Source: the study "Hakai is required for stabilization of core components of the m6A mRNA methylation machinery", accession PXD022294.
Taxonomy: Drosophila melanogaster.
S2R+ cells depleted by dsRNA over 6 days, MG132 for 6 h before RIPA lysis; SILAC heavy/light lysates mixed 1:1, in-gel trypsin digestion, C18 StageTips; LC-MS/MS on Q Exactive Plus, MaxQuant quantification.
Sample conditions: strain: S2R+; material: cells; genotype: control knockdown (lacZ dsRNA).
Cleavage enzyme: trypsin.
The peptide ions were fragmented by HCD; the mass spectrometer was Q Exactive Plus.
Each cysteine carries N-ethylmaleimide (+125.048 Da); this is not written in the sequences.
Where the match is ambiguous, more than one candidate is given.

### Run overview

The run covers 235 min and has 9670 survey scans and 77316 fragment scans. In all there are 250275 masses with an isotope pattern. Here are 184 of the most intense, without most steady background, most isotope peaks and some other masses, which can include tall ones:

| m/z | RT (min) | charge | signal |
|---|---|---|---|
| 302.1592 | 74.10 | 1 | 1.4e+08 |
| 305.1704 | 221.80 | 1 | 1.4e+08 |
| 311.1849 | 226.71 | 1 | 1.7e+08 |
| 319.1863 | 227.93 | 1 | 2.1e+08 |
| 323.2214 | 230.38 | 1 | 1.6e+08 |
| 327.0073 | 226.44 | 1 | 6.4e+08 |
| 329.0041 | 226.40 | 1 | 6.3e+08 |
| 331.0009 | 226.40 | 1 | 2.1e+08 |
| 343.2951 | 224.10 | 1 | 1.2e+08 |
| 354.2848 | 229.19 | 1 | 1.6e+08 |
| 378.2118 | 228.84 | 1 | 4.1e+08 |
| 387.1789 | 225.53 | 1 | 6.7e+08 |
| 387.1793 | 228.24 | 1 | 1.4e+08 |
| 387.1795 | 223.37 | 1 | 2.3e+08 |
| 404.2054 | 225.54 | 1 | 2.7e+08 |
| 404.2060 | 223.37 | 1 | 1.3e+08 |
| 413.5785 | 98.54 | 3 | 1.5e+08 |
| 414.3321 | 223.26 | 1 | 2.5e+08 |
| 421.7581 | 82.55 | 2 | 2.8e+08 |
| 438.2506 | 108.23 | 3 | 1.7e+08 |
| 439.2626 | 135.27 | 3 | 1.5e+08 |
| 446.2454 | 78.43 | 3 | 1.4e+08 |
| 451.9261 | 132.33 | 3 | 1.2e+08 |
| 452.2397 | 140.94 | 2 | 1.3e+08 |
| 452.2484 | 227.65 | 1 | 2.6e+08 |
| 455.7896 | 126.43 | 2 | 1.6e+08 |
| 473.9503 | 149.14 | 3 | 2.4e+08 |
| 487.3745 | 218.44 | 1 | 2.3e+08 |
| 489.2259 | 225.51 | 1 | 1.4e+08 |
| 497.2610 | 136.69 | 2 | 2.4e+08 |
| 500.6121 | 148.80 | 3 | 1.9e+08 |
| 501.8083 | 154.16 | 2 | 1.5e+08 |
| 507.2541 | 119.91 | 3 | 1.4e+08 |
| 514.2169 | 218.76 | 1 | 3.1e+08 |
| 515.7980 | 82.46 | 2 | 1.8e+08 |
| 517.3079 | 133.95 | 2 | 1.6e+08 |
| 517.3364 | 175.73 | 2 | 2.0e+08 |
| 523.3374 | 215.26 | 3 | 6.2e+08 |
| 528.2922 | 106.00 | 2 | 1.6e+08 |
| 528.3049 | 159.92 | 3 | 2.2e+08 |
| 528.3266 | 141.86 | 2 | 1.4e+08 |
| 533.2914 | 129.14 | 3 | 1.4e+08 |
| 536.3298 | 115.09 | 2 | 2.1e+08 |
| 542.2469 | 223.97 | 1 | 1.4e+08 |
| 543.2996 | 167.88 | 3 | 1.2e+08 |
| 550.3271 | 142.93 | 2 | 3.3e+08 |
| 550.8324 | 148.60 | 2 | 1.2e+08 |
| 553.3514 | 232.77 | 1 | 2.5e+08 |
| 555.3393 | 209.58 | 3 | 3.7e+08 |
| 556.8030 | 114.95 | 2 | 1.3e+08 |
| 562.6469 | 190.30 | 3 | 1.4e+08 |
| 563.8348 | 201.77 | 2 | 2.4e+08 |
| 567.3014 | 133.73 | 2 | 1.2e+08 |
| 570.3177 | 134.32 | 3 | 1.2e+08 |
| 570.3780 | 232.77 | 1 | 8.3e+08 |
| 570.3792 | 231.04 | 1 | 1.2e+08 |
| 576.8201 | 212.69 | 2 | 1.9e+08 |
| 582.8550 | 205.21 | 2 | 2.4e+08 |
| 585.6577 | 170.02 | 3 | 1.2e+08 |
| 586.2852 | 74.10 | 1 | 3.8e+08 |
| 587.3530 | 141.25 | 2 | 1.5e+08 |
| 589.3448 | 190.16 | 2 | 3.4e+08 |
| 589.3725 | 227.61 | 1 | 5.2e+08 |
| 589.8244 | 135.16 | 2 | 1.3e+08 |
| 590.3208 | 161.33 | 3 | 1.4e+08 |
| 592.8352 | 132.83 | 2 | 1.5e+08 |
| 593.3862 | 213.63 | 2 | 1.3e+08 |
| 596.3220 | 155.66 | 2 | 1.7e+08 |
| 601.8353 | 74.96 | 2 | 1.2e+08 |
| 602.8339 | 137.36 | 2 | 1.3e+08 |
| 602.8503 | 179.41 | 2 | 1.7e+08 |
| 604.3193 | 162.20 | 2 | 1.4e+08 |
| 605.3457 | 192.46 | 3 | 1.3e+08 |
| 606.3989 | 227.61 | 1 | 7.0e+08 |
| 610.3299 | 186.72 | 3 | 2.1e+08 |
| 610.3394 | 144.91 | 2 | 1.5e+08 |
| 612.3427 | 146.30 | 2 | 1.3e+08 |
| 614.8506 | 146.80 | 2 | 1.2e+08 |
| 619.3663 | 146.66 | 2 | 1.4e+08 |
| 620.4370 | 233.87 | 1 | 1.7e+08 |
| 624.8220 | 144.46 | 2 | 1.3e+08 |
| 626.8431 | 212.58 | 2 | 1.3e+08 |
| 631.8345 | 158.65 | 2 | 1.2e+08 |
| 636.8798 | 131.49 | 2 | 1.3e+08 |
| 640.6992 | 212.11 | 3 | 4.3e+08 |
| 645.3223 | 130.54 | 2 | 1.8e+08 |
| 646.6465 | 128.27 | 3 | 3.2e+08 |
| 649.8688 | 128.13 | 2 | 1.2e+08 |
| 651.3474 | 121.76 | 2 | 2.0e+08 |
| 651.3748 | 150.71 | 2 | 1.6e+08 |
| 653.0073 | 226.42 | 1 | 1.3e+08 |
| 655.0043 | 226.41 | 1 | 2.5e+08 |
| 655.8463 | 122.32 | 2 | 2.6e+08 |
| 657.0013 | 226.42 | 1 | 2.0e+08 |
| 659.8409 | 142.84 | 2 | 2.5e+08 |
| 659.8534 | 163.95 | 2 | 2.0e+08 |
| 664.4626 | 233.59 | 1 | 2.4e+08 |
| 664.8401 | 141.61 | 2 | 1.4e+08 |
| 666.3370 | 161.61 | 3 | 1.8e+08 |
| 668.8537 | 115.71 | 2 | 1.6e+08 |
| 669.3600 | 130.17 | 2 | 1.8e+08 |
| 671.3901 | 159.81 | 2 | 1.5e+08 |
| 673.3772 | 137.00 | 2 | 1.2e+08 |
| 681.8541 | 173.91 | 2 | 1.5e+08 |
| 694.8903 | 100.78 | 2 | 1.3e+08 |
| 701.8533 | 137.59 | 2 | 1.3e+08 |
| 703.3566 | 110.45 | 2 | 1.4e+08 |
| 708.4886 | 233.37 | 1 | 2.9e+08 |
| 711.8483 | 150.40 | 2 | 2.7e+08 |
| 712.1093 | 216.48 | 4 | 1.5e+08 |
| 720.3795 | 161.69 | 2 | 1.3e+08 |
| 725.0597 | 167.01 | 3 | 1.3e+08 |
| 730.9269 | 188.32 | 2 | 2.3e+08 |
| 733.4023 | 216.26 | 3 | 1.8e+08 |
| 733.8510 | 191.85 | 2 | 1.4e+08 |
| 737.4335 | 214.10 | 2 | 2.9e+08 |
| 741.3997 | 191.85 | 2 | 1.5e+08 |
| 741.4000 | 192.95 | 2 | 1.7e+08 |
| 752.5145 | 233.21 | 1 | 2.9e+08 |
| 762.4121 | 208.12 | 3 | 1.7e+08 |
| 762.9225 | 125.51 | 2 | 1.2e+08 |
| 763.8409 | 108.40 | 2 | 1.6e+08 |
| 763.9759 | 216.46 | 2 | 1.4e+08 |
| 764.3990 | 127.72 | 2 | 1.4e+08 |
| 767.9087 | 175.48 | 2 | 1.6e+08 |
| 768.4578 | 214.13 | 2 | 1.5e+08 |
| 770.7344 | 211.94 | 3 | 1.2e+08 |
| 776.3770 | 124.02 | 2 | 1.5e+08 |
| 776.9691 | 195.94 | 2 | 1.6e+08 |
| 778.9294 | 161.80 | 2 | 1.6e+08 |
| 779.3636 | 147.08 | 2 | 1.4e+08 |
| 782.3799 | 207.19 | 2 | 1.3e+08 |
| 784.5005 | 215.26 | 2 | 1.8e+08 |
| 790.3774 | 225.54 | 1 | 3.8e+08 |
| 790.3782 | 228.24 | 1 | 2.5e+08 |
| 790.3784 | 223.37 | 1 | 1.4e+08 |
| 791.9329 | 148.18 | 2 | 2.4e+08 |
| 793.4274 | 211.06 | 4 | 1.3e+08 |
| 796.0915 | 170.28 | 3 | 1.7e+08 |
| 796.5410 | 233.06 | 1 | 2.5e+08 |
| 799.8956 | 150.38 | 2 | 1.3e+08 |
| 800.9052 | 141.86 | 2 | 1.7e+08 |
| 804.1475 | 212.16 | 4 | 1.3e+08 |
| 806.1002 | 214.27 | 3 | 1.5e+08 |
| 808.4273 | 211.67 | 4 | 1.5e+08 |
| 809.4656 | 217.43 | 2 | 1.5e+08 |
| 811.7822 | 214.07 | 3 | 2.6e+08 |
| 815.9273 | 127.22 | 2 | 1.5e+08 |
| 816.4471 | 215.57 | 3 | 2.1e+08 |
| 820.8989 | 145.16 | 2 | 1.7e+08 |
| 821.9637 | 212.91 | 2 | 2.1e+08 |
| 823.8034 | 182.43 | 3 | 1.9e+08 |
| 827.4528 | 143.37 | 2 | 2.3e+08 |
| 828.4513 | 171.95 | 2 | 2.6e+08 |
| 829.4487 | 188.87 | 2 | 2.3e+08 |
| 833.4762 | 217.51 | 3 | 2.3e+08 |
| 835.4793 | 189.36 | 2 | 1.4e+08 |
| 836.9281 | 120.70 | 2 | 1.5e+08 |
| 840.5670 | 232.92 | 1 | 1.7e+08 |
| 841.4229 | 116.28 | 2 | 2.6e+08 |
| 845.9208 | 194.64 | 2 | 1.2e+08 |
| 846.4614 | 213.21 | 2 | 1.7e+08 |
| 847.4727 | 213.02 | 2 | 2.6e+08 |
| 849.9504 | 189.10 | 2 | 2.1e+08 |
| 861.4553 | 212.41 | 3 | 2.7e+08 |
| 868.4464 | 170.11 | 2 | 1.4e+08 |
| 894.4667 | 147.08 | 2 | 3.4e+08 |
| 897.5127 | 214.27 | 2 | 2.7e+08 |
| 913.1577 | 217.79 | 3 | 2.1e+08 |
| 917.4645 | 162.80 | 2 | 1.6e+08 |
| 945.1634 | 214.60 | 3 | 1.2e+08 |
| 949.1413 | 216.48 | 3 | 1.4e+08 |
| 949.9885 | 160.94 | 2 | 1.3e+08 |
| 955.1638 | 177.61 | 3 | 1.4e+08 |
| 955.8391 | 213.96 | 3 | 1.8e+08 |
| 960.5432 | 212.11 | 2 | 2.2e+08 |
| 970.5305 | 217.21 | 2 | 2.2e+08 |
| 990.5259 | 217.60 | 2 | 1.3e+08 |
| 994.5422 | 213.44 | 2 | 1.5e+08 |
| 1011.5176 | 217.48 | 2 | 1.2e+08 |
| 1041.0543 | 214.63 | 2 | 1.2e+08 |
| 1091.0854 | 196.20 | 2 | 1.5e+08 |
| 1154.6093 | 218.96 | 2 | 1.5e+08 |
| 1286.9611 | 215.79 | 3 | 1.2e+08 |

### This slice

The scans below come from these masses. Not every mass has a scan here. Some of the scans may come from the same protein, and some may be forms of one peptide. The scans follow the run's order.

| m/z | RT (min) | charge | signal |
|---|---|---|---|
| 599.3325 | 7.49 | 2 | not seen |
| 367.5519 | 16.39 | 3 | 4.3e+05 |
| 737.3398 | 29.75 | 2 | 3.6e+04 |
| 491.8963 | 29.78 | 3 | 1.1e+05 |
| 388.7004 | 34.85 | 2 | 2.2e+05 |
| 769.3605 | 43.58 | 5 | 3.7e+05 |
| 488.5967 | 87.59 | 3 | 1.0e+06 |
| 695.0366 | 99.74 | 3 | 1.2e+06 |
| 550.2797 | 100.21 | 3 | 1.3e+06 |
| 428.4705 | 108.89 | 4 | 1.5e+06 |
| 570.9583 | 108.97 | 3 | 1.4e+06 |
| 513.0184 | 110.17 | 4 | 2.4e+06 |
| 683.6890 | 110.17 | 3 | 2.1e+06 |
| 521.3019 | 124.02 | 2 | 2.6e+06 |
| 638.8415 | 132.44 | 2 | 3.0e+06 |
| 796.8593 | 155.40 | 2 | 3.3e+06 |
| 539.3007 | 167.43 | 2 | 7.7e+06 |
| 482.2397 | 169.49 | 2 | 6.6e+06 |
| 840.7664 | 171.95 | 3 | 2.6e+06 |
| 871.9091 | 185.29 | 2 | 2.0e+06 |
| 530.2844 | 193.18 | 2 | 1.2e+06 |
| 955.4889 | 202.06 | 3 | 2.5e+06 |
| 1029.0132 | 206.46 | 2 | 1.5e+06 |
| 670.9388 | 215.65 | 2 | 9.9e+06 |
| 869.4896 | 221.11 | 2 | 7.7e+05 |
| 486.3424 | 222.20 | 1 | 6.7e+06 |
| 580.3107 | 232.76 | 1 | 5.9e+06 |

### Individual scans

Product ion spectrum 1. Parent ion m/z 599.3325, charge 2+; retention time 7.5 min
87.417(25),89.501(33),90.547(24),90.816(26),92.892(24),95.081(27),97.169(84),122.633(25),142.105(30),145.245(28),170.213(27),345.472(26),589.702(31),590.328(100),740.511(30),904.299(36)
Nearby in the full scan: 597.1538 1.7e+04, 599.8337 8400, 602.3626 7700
Interpretation: no reliable match

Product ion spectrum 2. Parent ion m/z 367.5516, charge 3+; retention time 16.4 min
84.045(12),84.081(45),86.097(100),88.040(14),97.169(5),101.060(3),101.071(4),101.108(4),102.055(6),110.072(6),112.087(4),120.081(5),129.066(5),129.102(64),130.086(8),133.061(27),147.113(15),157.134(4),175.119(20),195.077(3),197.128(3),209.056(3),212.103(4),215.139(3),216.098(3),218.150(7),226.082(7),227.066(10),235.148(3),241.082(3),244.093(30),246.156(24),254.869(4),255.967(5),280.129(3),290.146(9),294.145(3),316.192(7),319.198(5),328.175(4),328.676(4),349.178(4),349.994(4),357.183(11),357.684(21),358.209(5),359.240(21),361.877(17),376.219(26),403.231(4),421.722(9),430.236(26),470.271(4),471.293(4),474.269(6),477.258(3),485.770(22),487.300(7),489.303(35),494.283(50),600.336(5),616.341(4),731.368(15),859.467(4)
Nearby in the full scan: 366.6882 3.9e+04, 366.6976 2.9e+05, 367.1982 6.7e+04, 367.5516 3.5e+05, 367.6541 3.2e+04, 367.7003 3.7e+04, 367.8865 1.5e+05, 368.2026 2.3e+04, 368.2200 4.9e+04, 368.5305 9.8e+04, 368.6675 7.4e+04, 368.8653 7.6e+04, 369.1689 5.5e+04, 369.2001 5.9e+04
Interpretation: LKKDEQLAR 99%
From: Discs large 5, isoform A (Dlg5, Q9VKG8)
What each peak is:
y1: 175.119
y2: 246.156
y3: 359.240
y4: 487.300
y5: 616.341
y6: 731.368
y7: 859.467
y7^2: 430.236
y8^2: 494.283
y4-NH3: 470.271
y6-H2O^2: 357.183
y7-NH3^2: 421.722
y8-NH3^2: 485.770
prec-NH3^3: 361.877
E-H2O immonium: 84.045
K-NH3 immonium: 84.081
L/I immonium: 86.097
D immonium: 88.040
Q immonium: 101.071
K immonium: 101.108
E immonium: 102.055
R-NH3 immonium: 112.087

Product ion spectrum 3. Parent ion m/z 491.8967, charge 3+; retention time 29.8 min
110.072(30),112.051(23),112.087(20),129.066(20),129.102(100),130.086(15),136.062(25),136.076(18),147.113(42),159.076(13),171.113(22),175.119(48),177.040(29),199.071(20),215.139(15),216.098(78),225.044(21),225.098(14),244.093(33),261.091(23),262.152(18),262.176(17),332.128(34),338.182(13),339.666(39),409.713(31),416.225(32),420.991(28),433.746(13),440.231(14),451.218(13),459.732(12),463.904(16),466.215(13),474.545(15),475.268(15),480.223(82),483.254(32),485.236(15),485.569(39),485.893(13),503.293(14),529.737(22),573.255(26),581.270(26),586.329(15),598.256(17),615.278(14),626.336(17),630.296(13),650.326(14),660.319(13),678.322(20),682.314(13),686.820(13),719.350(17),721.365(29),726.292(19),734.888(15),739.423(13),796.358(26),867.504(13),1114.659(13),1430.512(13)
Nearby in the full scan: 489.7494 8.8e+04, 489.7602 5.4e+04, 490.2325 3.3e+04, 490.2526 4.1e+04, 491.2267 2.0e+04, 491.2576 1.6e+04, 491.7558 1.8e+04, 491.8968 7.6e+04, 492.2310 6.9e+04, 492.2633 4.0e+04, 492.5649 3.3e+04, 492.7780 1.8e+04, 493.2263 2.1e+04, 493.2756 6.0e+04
Interpretation: TNISHENPTGTM[Oxidation]R 99%
From: Discs large 5, isoform A (Dlg5, Q9VKG8)
What each peak is:
y1: 175.119
y4: 480.223
y5: 581.270
y6: 678.322
y6^2: 339.666
y9^2: 529.737
y10^2: 573.255
y12^2: 686.820
b2: 216.098
b6: 682.314
b7: 796.358
y4-CH4SO: 416.225
y6-H2O: 660.319
b2-NH3: 199.071
prec-H2O^3: 485.893
internal-ISH: 338.182
H immonium: 110.072
R-NH3 immonium: 112.087

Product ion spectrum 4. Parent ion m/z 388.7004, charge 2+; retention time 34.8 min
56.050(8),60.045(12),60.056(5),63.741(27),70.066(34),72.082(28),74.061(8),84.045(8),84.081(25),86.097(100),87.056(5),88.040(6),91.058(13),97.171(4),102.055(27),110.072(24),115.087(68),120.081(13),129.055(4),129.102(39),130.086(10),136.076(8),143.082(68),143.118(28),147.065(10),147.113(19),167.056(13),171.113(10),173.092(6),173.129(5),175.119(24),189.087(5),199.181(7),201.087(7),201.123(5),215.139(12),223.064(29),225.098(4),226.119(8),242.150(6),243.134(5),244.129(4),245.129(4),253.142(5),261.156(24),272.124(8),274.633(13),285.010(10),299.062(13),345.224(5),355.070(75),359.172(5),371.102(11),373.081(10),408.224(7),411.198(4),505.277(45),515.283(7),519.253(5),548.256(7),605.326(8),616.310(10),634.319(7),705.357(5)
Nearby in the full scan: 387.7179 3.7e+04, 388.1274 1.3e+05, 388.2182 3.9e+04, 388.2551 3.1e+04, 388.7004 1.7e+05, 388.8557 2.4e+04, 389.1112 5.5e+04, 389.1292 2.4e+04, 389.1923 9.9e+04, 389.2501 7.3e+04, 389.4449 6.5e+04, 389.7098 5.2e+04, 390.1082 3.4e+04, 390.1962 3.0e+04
Interpretation: AAEPFNK 99%
From: Large ribosomal subunit protein uL13 (RpL13A, Q9VNE9)
What each peak is:
y1: 147.113
y2: 261.156
y3: 408.224
y4: 505.277
y4^2: 253.142
y5: 634.319
y6: 705.357
b2: 143.082
b3: 272.124
y1-H2O: 129.102
y1-NH3: 130.086
y5-H2O: 616.310
a2: 115.087
a3: 244.129
internal-PFN: 359.172
P immonium: 70.066
E-H2O immonium: 84.045
K-NH3 immonium: 84.081
N immonium: 87.056
E immonium: 102.055
F immonium: 120.081

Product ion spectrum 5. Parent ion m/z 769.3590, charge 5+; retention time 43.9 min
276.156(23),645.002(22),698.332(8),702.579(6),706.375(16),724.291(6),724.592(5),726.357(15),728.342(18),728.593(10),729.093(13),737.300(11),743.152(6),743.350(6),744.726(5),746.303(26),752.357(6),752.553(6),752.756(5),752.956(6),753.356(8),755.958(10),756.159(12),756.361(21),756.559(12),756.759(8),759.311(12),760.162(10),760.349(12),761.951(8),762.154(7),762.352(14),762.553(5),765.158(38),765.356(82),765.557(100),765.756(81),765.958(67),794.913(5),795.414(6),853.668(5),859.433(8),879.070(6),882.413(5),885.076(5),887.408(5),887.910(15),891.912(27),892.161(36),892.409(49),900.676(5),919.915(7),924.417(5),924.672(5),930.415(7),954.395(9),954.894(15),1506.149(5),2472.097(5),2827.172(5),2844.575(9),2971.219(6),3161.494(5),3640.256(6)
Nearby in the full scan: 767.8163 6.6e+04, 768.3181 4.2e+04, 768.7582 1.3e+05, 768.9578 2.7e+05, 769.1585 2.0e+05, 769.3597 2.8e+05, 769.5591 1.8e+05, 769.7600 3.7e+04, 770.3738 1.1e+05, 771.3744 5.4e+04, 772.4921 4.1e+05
Interpretation: unassigned

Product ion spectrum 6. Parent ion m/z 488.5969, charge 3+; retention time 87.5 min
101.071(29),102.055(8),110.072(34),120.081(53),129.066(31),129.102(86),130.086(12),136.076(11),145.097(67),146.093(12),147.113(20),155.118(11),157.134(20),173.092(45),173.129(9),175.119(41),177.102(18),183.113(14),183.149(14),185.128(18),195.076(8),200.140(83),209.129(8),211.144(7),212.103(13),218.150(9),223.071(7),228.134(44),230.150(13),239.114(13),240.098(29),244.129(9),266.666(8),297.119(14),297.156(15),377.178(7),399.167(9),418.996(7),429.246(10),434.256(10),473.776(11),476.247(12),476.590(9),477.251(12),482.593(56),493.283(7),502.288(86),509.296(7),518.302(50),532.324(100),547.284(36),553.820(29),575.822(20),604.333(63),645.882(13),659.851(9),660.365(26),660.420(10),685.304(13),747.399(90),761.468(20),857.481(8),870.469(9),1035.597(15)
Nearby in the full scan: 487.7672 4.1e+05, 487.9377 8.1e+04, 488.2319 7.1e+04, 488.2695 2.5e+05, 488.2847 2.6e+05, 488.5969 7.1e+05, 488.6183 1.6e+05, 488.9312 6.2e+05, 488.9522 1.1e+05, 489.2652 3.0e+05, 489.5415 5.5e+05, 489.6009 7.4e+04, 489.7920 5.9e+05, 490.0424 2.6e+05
Interpretation: QQGFGGQTKPIFR 99%
From: IP15820p (Q29QX9)
What each peak is:
y1: 175.119
y4: 532.324
y4^2: 266.666
y5: 660.420
y6: 761.468
y8^2: 473.776
y9^2: 502.288
y10^2: 575.822
y11^2: 604.333
y9-H2O^2: 493.283
y12-NH3^2: 659.851
b2-H2O: 239.114
b2-NH3: 240.098
b3-NH3: 297.119
b7-H2O: 685.304
a1: 101.071
prec-H2O^3: 482.593
F immonium: 120.081

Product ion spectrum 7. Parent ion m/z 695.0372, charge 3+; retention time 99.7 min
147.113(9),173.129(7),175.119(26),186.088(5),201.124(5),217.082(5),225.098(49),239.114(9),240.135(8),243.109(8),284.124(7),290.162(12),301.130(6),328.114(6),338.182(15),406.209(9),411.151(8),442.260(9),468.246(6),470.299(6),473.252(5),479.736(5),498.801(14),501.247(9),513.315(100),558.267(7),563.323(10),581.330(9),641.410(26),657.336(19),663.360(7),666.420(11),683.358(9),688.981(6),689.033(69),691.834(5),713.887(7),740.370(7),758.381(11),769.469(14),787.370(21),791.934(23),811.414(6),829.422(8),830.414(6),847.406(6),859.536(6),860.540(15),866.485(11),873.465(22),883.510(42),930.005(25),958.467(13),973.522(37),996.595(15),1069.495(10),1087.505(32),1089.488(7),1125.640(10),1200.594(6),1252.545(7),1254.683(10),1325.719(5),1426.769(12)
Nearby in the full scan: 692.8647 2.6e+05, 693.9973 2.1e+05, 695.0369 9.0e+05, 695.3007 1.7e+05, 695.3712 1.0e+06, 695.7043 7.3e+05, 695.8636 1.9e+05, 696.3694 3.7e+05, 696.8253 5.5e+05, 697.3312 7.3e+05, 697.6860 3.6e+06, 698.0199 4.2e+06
Interpretation: HSLYGVTAEEINQKPIQR 99%
From: Discs large 5, isoform A (Dlg5, Q9VKG8)
What each peak is:
y1: 175.119
y4: 513.315
y5: 641.410
y6: 769.469
y7: 883.510
y7^2: 442.260
y8: 996.595
y8^2: 498.801
y9: 1125.640
y9^2: 563.323
y10: 1254.683
y11: 1325.719
y11^2: 663.360
y12: 1426.769
y12^2: 713.887
y14^2: 791.934
y15^2: 873.465
y16^2: 930.005
y17^2: 973.522
b2: 225.098
b3: 338.182
b4: 501.247
b5: 558.267
b6: 657.336
b7: 758.381
b8: 829.422
b9: 958.467
b9^2: 479.736
b10: 1087.505
b11: 1200.594
y7-NH3: 866.485
b7-H2O: 740.370
b8-H2O: 811.414
b8-H2O^2: 406.209
b10-H2O: 1069.495
a4: 473.252
prec-H2O^3: 689.033
internal-SL-CO: 173.129
internal-SL: 201.124
internal-NQ: 243.109

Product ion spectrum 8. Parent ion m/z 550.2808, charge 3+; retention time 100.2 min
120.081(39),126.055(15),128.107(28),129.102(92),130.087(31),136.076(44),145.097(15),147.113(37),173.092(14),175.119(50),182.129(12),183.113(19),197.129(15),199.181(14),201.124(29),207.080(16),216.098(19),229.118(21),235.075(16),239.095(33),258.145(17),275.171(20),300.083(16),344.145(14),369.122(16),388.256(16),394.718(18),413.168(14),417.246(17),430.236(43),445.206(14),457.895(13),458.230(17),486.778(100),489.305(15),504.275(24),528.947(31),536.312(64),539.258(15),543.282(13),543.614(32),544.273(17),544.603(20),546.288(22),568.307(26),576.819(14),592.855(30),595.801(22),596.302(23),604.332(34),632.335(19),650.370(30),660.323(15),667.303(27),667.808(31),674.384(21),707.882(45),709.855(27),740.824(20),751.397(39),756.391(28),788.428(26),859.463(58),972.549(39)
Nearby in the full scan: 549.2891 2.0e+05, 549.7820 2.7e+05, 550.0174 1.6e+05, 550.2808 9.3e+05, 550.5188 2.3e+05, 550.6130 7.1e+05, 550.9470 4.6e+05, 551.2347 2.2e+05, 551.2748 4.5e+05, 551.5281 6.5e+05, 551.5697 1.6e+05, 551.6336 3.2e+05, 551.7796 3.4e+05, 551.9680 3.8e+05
Interpretation: M[Oxidation]SDDLVLANKEIER 99%
From: Discs large 5, isoform A (Dlg5, Q9VKG8)
What each peak is:
y1: 175.119
y3: 417.246
y4: 546.288
y5: 674.384
y6: 788.428
y6^2: 394.718
y7: 859.463
y7^2: 430.236
y8: 972.549
y8^2: 486.778
y9^2: 536.312
y10^2: 592.855
y11^2: 650.370
y12^2: 707.882
y13^2: 751.397
b2: 235.075
a2: 207.080
prec-CH4SO^3: 528.947
prec-H2O^3: 544.273
prec-NH3^3: 544.603
internal-DDL: 344.145

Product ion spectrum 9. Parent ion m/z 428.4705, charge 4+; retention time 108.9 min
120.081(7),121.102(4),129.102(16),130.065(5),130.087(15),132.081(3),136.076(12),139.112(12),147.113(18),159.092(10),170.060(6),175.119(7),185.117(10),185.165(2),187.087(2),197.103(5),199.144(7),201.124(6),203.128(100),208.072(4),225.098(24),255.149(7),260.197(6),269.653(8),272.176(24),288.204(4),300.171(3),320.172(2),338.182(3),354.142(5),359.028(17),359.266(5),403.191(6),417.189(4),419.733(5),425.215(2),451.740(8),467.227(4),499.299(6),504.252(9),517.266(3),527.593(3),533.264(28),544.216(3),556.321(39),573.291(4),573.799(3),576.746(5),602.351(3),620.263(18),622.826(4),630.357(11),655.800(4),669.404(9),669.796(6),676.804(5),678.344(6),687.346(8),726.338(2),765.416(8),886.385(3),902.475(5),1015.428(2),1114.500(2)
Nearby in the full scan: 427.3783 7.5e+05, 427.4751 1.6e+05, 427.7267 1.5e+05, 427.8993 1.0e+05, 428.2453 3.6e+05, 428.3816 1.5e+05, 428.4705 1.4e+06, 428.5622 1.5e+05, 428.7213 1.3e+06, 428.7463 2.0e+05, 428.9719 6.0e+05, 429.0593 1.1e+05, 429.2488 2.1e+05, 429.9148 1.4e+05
Interpretation: LSHEVGWHYQDVIK 99%
From: Large ribosomal subunit protein uL13 (RpL13A, Q9VNE9)
What each peak is:
y1: 147.113
y2: 260.197
y3: 359.266
y5: 602.351
y6: 765.416
y7: 902.475
y7^2: 451.740
y9^2: 573.291
y10^2: 622.826
y11^2: 687.346
y12^3: 504.252
y13^3: 533.264
b2: 201.124
b3: 338.182
b4: 467.227
b11^2: 676.804
b12^2: 726.338
y1-H2O: 129.102
y1-NH3: 130.087
y11-H2O^2: 678.344
b3-H2O: 320.172
internal-SHE: 354.142
internal-HYQD: 544.216
Y immonium: 136.076
W immonium: 159.092

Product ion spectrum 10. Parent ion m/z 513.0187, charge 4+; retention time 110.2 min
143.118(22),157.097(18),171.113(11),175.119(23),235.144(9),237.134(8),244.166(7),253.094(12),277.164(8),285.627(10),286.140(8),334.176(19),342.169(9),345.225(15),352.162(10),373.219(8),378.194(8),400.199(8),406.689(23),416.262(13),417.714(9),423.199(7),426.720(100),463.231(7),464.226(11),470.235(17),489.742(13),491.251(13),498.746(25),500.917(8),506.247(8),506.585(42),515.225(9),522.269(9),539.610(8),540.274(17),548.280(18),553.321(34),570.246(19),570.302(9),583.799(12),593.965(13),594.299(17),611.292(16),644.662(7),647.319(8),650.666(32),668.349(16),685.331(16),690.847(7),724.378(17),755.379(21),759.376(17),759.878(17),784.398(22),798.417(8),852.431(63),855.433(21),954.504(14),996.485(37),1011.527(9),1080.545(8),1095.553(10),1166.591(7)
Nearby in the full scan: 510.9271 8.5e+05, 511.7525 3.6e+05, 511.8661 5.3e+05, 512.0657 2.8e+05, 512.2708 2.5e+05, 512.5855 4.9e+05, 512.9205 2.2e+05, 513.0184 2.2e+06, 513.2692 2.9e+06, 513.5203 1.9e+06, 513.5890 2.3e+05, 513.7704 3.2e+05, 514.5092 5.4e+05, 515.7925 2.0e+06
Interpretation: VGIYVHDVAVGSPSDHAGIR 99%
From: Discs large 5, isoform A (Dlg5, Q9VKG8)
What each peak is:
y1: 175.119
y3: 345.225
y4: 416.262
y5: 553.321
y5^2: 277.164
y6: 668.349
y7: 755.379
y7^2: 378.194
y8: 852.431
y8^2: 426.720
y9^2: 470.235
y10: 996.485
y10^2: 498.746
y11: 1095.553
y11^2: 548.280
y12: 1166.591
y12^2: 583.799
y14^2: 690.847
y15^2: 759.376
y15^3: 506.585
y16^3: 539.610
y17^3: 593.965
y19^3: 650.666
b2: 157.097
b7: 784.398
b9: 954.504
y8-H2O^2: 417.714
y10-H2O^2: 489.742
internal-GI-CO: 143.118
internal-GI: 171.113
internal-VH: 237.134
internal-HD: 253.094
internal-DVA: 286.140
internal-GIY: 334.176
internal-VHD: 352.162
internal-YVH: 400.199
internal-HDVA: 423.199
internal-YVHD: 515.225
y17^3 M+1: 594.299
y15^2 M+1: 759.878

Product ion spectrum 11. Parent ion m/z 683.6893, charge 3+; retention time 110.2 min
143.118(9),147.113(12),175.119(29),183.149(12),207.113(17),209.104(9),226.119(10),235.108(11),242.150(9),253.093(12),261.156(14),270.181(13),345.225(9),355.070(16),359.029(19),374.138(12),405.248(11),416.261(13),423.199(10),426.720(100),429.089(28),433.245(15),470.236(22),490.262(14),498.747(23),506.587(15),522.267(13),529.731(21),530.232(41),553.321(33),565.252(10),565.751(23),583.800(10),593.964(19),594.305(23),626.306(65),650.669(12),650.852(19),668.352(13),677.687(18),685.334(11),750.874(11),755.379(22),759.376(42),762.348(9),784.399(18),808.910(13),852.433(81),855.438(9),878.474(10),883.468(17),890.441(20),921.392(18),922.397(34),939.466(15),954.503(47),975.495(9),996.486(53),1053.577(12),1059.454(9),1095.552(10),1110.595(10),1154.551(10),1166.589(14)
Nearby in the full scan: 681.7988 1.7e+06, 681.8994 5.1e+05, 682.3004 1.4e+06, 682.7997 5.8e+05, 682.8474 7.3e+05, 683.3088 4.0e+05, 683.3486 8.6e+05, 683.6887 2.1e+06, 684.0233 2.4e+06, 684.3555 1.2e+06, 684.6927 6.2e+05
Same neutral mass as scan 10, at another charge and at about the same time. Shared peaks include scan 10's y10, y10^2, y11, y12, y12^2, y15^2, y17^3 and y19^3.
Interpretation: VGIYVHDVAVGSPSDHAGIR 99%
From: Discs large 5, isoform A (Dlg5, Q9VKG8)
What each peak is:
y1: 175.119
y3: 345.225
y4: 416.261
y5: 553.321
y6: 668.352
y7: 755.379
y8: 852.433
y8^2: 426.720
y9: 939.466
y9^2: 470.236
y10: 996.486
y10^2: 498.747
y11: 1095.552
y12: 1166.589
y12^2: 583.800
y15^2: 759.376
y16^2: 808.910
y17^2: 890.441
y17^3: 593.964
y19^2: 975.495
y19^3: 650.669
b3: 270.181
b4: 433.245
b7: 784.399
b8: 883.468
b9: 954.503
b10: 1053.577
b11: 1110.595
a4: 405.248
prec-H2O^3: 677.687
internal-HA: 209.104
internal-AGI: 242.150
internal-HD: 253.093
internal-HDVA: 423.199

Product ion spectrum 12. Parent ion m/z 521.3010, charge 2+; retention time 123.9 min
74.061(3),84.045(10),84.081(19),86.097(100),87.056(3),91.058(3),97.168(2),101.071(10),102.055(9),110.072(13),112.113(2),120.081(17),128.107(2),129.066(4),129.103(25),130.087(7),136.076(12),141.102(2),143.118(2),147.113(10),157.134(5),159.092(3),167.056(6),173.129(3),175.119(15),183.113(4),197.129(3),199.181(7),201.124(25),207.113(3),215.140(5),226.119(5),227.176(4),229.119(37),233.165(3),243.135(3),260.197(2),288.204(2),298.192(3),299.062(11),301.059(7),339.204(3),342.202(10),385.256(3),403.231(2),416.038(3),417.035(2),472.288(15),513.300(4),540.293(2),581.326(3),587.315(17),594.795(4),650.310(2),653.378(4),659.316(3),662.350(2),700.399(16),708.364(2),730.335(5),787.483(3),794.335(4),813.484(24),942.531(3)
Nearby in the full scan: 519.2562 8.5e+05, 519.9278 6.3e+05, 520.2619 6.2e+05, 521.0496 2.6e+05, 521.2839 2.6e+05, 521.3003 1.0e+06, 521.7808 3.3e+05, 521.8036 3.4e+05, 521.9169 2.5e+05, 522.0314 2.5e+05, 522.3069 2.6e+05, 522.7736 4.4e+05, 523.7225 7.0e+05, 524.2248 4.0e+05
Interpretation: VELLDSPIR 99%
From: Discs large 5, isoform A (Dlg5, Q9VKG8)
What each peak is:
y1: 175.119
y2: 288.204
y3: 385.256
y4: 472.288
y5: 587.315
y6: 700.399
y7: 813.484
y8: 942.531
b2: 229.119
b3: 342.202
a2: 201.124
internal-LL-CO: 199.181
internal-EL-CO: 215.140
internal-LL: 227.176
internal-EL: 243.135
E-H2O immonium: 84.045
L/I immonium: 86.097
E immonium: 102.055
Looks chimeric with: KWPQLIDEM[Oxidation]VER [z=3] - y3 403.231, b4 540.293, b5 653.378, y6 794.335

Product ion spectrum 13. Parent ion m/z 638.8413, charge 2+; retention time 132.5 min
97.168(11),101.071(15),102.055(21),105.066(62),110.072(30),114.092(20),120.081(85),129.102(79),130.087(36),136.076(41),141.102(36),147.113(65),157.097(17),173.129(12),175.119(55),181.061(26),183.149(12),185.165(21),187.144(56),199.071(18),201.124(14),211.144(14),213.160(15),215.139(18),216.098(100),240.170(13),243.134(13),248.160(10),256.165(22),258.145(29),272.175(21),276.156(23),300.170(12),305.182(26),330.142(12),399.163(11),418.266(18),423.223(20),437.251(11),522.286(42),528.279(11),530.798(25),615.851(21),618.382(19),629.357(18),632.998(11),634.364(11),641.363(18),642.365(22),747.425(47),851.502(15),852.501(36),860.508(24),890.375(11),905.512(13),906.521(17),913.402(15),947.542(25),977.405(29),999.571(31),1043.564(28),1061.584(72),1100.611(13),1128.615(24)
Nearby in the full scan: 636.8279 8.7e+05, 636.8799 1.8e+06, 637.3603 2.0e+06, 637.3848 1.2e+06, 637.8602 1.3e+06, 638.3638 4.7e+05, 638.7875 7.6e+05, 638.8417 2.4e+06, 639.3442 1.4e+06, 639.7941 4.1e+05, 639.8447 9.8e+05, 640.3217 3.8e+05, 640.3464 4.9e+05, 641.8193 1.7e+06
Interpretation: SQNSIESILSAK 99%
From: Discs large 5, isoform A (Dlg5, Q9VKG8)
What each peak is:
y1: 147.113
y3: 305.182
y4: 418.266
y6: 618.382
y7: 747.425
y8: 860.508
y9: 947.542
y10: 1061.584
b2: 216.098
b3: 330.142
y1-H2O: 129.102
y1-NH3: 130.087
y2-NH3: 201.124
y10-H2O^2: 522.286
b2-NH3: 199.071
b4-H2O: 399.163
Q immonium: 101.071
E immonium: 102.055
Looks chimeric with: RLEEIPLFEK [z=2] - y2 276.156, y3 423.223, b4 528.279, b5 641.363, b7 851.502

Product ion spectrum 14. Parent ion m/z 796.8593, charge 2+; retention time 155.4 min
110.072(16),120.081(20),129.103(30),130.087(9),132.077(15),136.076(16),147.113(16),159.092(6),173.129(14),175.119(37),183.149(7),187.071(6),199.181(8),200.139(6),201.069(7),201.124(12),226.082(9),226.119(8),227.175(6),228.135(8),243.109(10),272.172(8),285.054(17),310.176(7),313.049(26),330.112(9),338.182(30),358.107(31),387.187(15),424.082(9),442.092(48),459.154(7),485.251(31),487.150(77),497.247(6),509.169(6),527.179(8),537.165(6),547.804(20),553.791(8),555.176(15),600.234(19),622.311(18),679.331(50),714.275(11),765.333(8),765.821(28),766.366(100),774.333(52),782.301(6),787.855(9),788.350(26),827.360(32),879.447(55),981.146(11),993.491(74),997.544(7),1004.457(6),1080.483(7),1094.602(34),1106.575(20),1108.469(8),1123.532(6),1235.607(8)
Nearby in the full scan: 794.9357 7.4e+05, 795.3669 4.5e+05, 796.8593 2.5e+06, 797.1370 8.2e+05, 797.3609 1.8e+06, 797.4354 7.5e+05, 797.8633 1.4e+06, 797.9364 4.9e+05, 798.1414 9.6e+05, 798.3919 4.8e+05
Interpretation: CEELNLSGHFYR 99%
From: Large ribosomal subunit protein uL13 (RpL13A, Q9VNE9)
What each peak is:
y1: 175.119
y2: 338.182
y3: 485.251
y4: 622.311
y5: 679.331
y6: 766.366
y7: 879.447
y8: 993.491
y8^2: 497.247
y9: 1106.575
y9^2: 553.791
y10: 1235.607
b2: 358.107
b3: 487.150
b4: 600.234
b5: 714.275
b6: 827.360
b9: 1108.469
a1: 201.069
a2: 330.112
a3: 459.154
a9: 1080.483
prec-H2O^2: 787.855
prec-NH3^2: 788.350
internal-LS-CO: 173.129
internal-LN-CO: 200.139
internal-LS: 201.124
internal-LN: 228.135
H immonium: 110.072
F immonium: 120.081
Y immonium: 136.076

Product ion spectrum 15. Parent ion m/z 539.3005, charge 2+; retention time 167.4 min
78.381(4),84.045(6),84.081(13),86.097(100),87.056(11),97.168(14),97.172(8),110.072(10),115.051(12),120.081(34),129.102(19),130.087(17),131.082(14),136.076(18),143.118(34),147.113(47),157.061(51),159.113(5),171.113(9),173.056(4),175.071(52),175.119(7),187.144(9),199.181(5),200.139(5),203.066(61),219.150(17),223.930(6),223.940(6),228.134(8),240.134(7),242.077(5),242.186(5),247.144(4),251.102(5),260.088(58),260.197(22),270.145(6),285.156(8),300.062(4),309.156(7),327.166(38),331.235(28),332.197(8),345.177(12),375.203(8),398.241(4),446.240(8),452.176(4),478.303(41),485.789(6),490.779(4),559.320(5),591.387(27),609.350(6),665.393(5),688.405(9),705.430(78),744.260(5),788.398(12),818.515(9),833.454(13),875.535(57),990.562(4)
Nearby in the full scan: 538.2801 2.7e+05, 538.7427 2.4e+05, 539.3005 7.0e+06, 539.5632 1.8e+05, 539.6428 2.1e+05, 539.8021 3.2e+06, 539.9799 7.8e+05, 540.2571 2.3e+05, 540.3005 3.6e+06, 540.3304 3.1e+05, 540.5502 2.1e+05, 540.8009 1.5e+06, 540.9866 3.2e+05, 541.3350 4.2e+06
Interpretation: SDGLNLFALK 99%
From: Discs large 5, isoform A (Dlg5, Q9VKG8)
What each peak is:
y1: 147.113
y2: 260.197
y3: 331.235
y4: 478.303
y5: 591.387
y6: 705.430
y7: 818.515
y8: 875.535
y9: 990.562
b2: 203.066
b3: 260.088
y1-H2O: 129.102
y1-NH3: 130.087
y2-H2O: 242.186
y6-NH3: 688.405
b3-H2O: 242.077
a2: 175.071
internal-GL-CO: 143.118
internal-GL: 171.113
internal-DG: 173.056
internal-LN-CO: 200.139
internal-LN: 228.134
internal-GLN: 285.156
internal-LFA: 332.197
internal-NLF: 375.203
internal-GLNL: 398.241
internal-NLFA: 446.240
K-NH3 immonium: 84.081
L/I immonium: 86.097
N immonium: 87.056
F immonium: 120.081

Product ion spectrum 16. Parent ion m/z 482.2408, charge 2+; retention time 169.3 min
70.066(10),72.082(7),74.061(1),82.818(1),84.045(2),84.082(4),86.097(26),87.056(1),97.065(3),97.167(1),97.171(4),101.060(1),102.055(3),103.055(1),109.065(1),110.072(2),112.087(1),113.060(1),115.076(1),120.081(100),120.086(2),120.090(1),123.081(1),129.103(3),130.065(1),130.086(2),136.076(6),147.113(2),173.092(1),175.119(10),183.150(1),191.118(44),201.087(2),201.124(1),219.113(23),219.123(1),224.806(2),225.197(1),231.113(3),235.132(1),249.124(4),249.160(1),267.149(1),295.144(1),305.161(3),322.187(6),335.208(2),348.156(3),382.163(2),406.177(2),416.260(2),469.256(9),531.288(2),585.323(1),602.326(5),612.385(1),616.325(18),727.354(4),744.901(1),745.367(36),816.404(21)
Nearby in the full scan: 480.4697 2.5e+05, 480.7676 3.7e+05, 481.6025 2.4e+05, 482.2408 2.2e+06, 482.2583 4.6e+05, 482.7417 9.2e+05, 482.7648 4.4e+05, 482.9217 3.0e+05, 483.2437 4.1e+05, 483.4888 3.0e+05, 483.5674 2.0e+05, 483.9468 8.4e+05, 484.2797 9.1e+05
Interpretation: FAEFFFR 99%
From: Discs large 5, isoform A (Dlg5, Q9VKG8)
What each peak is:
y1: 175.119
y2: 322.187
y3: 469.256
y4: 616.325
y5: 745.367
y6: 816.404
b2: 219.113
b3: 348.156
y2-NH3: 305.161
y5-H2O: 727.354
a2: 191.118
internal-AE-CO: 173.092
internal-AE: 201.087
internal-FF-CO: 267.149
internal-FF: 295.144
E-H2O immonium: 84.045
E immonium: 102.055
R-NH3 immonium: 112.087
F immonium: 120.081

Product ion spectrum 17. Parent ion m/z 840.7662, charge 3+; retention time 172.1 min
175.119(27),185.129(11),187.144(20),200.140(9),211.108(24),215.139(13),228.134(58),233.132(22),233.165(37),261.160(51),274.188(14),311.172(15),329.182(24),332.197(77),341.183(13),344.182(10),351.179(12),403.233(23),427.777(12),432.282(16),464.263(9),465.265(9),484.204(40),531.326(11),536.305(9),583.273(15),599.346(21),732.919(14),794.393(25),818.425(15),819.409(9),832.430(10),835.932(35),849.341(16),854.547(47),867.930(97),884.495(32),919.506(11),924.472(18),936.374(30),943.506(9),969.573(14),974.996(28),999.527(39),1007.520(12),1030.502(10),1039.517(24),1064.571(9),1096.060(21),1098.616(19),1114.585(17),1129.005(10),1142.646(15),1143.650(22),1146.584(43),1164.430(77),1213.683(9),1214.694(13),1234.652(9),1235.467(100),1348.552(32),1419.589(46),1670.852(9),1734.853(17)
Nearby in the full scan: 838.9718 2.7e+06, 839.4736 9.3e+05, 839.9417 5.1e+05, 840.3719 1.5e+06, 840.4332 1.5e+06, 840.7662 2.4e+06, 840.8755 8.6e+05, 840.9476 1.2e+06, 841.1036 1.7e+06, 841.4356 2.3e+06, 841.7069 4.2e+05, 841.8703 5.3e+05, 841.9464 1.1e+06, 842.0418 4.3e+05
Interpretation: no reliable match
Some peaks fit a peptide that may have been co-isolated: LFALACSSECETR [z=2] - y1 175.119, b2 261.160, b3 332.197, y6 849.341, y7 936.374, y8 1164.430, y9 1235.467, y10 1348.552, y11 1419.589

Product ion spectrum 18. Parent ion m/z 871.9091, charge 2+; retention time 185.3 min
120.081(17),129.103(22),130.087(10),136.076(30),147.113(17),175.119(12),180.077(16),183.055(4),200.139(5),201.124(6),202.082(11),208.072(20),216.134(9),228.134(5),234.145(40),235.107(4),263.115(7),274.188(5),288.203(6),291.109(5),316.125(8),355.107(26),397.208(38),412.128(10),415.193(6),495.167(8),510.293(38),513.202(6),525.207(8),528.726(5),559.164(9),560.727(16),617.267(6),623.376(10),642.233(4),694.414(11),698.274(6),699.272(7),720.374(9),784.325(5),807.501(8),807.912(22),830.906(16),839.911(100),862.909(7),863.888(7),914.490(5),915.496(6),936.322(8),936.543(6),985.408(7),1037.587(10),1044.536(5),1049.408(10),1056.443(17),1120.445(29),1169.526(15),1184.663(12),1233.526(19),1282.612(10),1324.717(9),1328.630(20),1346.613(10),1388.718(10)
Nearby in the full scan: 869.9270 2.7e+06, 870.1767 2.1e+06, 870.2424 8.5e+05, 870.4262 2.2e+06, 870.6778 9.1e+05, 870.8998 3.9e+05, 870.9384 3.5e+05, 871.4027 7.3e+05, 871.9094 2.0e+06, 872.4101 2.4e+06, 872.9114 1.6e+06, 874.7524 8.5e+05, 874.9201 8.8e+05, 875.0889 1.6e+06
Interpretation: NSNVPADFLCPGDLR 90%
From: Discs large 5, isoform A (Dlg5, Q9VKG8)
What each peak is:
y1: 175.119
y2: 288.203
y11: 1328.630
b2: 202.082
b3: 316.125
b4: 415.193
prec-H2O^2: 862.909
F immonium: 120.081

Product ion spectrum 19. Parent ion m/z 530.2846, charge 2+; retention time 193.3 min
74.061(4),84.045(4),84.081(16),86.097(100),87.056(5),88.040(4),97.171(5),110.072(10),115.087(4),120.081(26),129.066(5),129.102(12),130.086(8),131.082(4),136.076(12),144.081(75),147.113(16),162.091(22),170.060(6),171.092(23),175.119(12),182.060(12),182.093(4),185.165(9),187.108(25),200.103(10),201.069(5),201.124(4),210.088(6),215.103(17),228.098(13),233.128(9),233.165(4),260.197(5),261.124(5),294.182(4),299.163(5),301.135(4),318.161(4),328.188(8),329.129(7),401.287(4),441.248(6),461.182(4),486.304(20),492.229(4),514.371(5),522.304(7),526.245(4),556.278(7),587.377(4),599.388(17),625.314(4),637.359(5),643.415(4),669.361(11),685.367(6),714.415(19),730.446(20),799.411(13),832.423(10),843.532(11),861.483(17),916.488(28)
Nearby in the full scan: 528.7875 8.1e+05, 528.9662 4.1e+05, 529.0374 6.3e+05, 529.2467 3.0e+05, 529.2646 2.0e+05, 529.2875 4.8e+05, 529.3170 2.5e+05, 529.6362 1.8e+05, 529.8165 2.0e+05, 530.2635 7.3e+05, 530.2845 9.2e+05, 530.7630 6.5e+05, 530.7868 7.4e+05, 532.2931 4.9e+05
Interpretation: no confident match

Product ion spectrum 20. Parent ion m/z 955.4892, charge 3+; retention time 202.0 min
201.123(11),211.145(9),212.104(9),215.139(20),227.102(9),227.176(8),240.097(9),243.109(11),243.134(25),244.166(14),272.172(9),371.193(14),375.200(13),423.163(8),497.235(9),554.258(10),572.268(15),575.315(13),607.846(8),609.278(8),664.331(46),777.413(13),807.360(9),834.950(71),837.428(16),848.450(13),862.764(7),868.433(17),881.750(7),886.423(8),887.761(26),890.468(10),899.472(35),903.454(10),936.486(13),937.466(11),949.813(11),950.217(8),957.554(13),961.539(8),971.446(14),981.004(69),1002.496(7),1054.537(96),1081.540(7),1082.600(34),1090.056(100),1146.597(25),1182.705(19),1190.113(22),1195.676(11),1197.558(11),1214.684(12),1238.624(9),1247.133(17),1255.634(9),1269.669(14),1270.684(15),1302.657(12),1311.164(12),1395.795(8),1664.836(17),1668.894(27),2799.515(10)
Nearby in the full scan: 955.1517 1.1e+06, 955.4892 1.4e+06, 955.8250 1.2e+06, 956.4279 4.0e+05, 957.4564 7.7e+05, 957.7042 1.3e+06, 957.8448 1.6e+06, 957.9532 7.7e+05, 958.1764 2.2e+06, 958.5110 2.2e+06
Interpretation: IEQNSLAFYEPELDVGDRVLSINNK at M+1 99%
From: Discs large 5, isoform A (Dlg5, Q9VKG8)
What each peak is:
y3: 375.200
y5: 575.315
y11: 1214.684
y11^2: 607.846
y15: 1668.894
y15^2: 834.950
y16^2: 899.472
y17^2: 981.004
y18^2: 1054.537
y19^2: 1090.056
y20^2: 1146.597
y21^2: 1190.113
y22^2: 1247.133
y23^2: 1311.164
b2: 243.134
b3: 371.193
b5: 572.268
b8: 903.454
y14-H2O^2: 777.413
y16-H2O^2: 890.468
y19-NH3^2: 1081.540
y22-NH3^2: 1238.624
y23-NH3^2: 1302.657
b5-H2O: 554.258
b8-NH3: 886.423
a2: 215.139
internal-SL: 201.123
internal-EP: 227.102
internal-QN: 243.109

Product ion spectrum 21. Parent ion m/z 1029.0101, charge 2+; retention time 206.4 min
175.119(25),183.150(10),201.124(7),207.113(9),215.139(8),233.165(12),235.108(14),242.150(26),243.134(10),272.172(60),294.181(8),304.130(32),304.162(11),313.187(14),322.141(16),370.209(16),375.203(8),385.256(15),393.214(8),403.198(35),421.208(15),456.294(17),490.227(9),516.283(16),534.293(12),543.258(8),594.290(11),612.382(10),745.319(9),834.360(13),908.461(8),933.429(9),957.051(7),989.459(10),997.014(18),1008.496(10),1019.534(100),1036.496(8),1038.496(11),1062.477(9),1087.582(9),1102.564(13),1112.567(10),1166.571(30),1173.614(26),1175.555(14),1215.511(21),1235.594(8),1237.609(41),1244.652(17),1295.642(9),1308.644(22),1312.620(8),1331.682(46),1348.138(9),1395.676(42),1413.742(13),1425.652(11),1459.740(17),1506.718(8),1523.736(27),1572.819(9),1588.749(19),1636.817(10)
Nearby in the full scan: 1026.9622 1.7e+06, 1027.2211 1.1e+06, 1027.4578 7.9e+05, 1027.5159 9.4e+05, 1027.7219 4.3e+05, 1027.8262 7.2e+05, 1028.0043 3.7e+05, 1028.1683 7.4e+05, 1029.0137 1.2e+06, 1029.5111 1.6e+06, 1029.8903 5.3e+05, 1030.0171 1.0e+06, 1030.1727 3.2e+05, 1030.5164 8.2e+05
Interpretation: AGLQVGDQLLEVCGINM[Oxidation]R 90%
From: Discs large 5, isoform A (Dlg5, Q9VKG8)
What each peak is:
y1: 175.119
y6: 834.360
y7: 933.429
y8: 1062.477
y9: 1175.555
y13: 1588.749
b3: 242.150
b4: 370.209
prec-CH4SO^2: 997.014

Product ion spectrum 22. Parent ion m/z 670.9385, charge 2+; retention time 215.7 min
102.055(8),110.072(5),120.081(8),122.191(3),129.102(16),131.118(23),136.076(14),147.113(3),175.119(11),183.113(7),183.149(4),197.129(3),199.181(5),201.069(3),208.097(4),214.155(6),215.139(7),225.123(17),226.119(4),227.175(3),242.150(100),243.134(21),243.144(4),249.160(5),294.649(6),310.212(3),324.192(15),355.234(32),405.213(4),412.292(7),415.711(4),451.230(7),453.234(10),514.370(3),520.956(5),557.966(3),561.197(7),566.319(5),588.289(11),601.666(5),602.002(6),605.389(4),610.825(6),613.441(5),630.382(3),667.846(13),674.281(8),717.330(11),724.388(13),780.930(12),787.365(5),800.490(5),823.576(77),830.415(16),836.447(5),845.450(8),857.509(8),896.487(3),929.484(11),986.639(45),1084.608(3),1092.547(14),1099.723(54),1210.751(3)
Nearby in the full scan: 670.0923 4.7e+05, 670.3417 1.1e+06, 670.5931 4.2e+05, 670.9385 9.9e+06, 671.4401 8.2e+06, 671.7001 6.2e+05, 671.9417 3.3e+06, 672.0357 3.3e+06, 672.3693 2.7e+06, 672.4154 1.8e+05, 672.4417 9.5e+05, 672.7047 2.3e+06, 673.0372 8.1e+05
Interpretation: LQIYPIVLLLR 99%
From: Discs large 5, isoform A (Dlg5, Q9VKG8)
What each peak is:
y1: 175.119
y4: 514.370
y5: 613.441
y7: 823.576
y7^2: 412.292
y8: 986.639
y9: 1099.723
b2: 242.150
b3: 355.234
y10-NH3: 1210.751
b2-NH3: 225.123
a2: 214.155
internal-LL-CO: 199.181
internal-LL: 227.175
internal-PIV: 310.212
internal-QIY: 405.213
Y immonium: 136.076

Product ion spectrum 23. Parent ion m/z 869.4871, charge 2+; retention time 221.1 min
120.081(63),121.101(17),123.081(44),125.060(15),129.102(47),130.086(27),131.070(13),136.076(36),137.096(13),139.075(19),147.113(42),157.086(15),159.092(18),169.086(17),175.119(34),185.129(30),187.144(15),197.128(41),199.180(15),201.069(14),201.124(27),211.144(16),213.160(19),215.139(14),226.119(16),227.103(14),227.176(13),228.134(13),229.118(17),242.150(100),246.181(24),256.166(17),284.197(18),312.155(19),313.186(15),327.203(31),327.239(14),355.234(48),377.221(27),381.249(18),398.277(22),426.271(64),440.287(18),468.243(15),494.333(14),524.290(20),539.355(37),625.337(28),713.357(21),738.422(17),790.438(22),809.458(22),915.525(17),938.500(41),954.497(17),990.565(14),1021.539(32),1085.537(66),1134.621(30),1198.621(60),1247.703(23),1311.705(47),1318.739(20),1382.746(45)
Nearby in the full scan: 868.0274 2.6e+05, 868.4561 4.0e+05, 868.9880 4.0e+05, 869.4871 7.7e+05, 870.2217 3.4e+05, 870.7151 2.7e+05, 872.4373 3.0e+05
Interpretation: no peptide assigned

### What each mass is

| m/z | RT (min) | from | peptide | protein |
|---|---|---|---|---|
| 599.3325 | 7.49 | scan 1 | unlabelled | - |
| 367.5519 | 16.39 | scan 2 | LKKDEQLAR | Dlg5 |
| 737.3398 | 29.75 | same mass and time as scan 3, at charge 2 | TNISHENPTGTM[Oxidation]R | Dlg5 |
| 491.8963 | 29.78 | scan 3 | TNISHENPTGTM[Oxidation]R | Dlg5 |
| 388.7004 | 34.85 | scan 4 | AAEPFNK | RpL13A |
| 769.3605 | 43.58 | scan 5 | unlabelled | - |
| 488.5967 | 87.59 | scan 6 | QQGFGGQTKPIFR | IP15820p (Q29QX9) |
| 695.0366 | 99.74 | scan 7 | HSLYGVTAEEINQKPIQR | Dlg5 |
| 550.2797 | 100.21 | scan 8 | M[Oxidation]SDDLVLANKEIER | Dlg5 |
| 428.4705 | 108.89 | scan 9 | LSHEVGWHYQDVIK | RpL13A |
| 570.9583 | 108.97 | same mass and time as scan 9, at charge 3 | LSHEVGWHYQDVIK | RpL13A |
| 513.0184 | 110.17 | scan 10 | VGIYVHDVAVGSPSDHAGIR | Dlg5 |
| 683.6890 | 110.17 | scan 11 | VGIYVHDVAVGSPSDHAGIR | Dlg5 |
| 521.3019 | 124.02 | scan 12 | VELLDSPIR | Dlg5 |
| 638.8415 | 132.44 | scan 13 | SQNSIESILSAK | Dlg5 |
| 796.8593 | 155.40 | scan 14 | CEELNLSGHFYR | RpL13A |
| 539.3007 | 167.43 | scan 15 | SDGLNLFALK | Dlg5 |
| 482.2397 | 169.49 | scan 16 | FAEFFFR | Dlg5 |
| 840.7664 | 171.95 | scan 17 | unlabelled | - |
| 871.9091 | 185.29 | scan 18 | NSNVPADFLCPGDLR | Dlg5 |
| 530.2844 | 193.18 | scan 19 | unlabelled | - |
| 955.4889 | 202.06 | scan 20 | IEQNSLAFYEPELDVGDRVLSINNK at M+1 | Dlg5 |
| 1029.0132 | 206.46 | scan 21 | AGLQVGDQLLEVCGINM[Oxidation]R | Dlg5 |
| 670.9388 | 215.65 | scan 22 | LQIYPIVLLLR | Dlg5 |
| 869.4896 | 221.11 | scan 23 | unlabelled | - |
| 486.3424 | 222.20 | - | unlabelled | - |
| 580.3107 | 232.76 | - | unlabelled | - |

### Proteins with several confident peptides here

- Scans 2, 3, 7, 8, 10, 11, 12, 13, 15, 16, 18, 20, 21 and 22: 13 peptides of Discs large 5, isoform A (Dlg5, Q9VKG8). These scans cover residues 255-277, 553-577, 597-606, 653-659, 723-735, 840-857, 988-999, 1277-1291, 1329-1346, 1520-1539, 1729-1737 and 1830-1840 of its 1916 residues.
- Scans 4, 9 and 14: 3 peptides of Large ribosomal subunit protein uL13 (RpL13A, Q9VNE9). These scans cover residues 40-51, 143-156 and 190-196 of its 205 residues.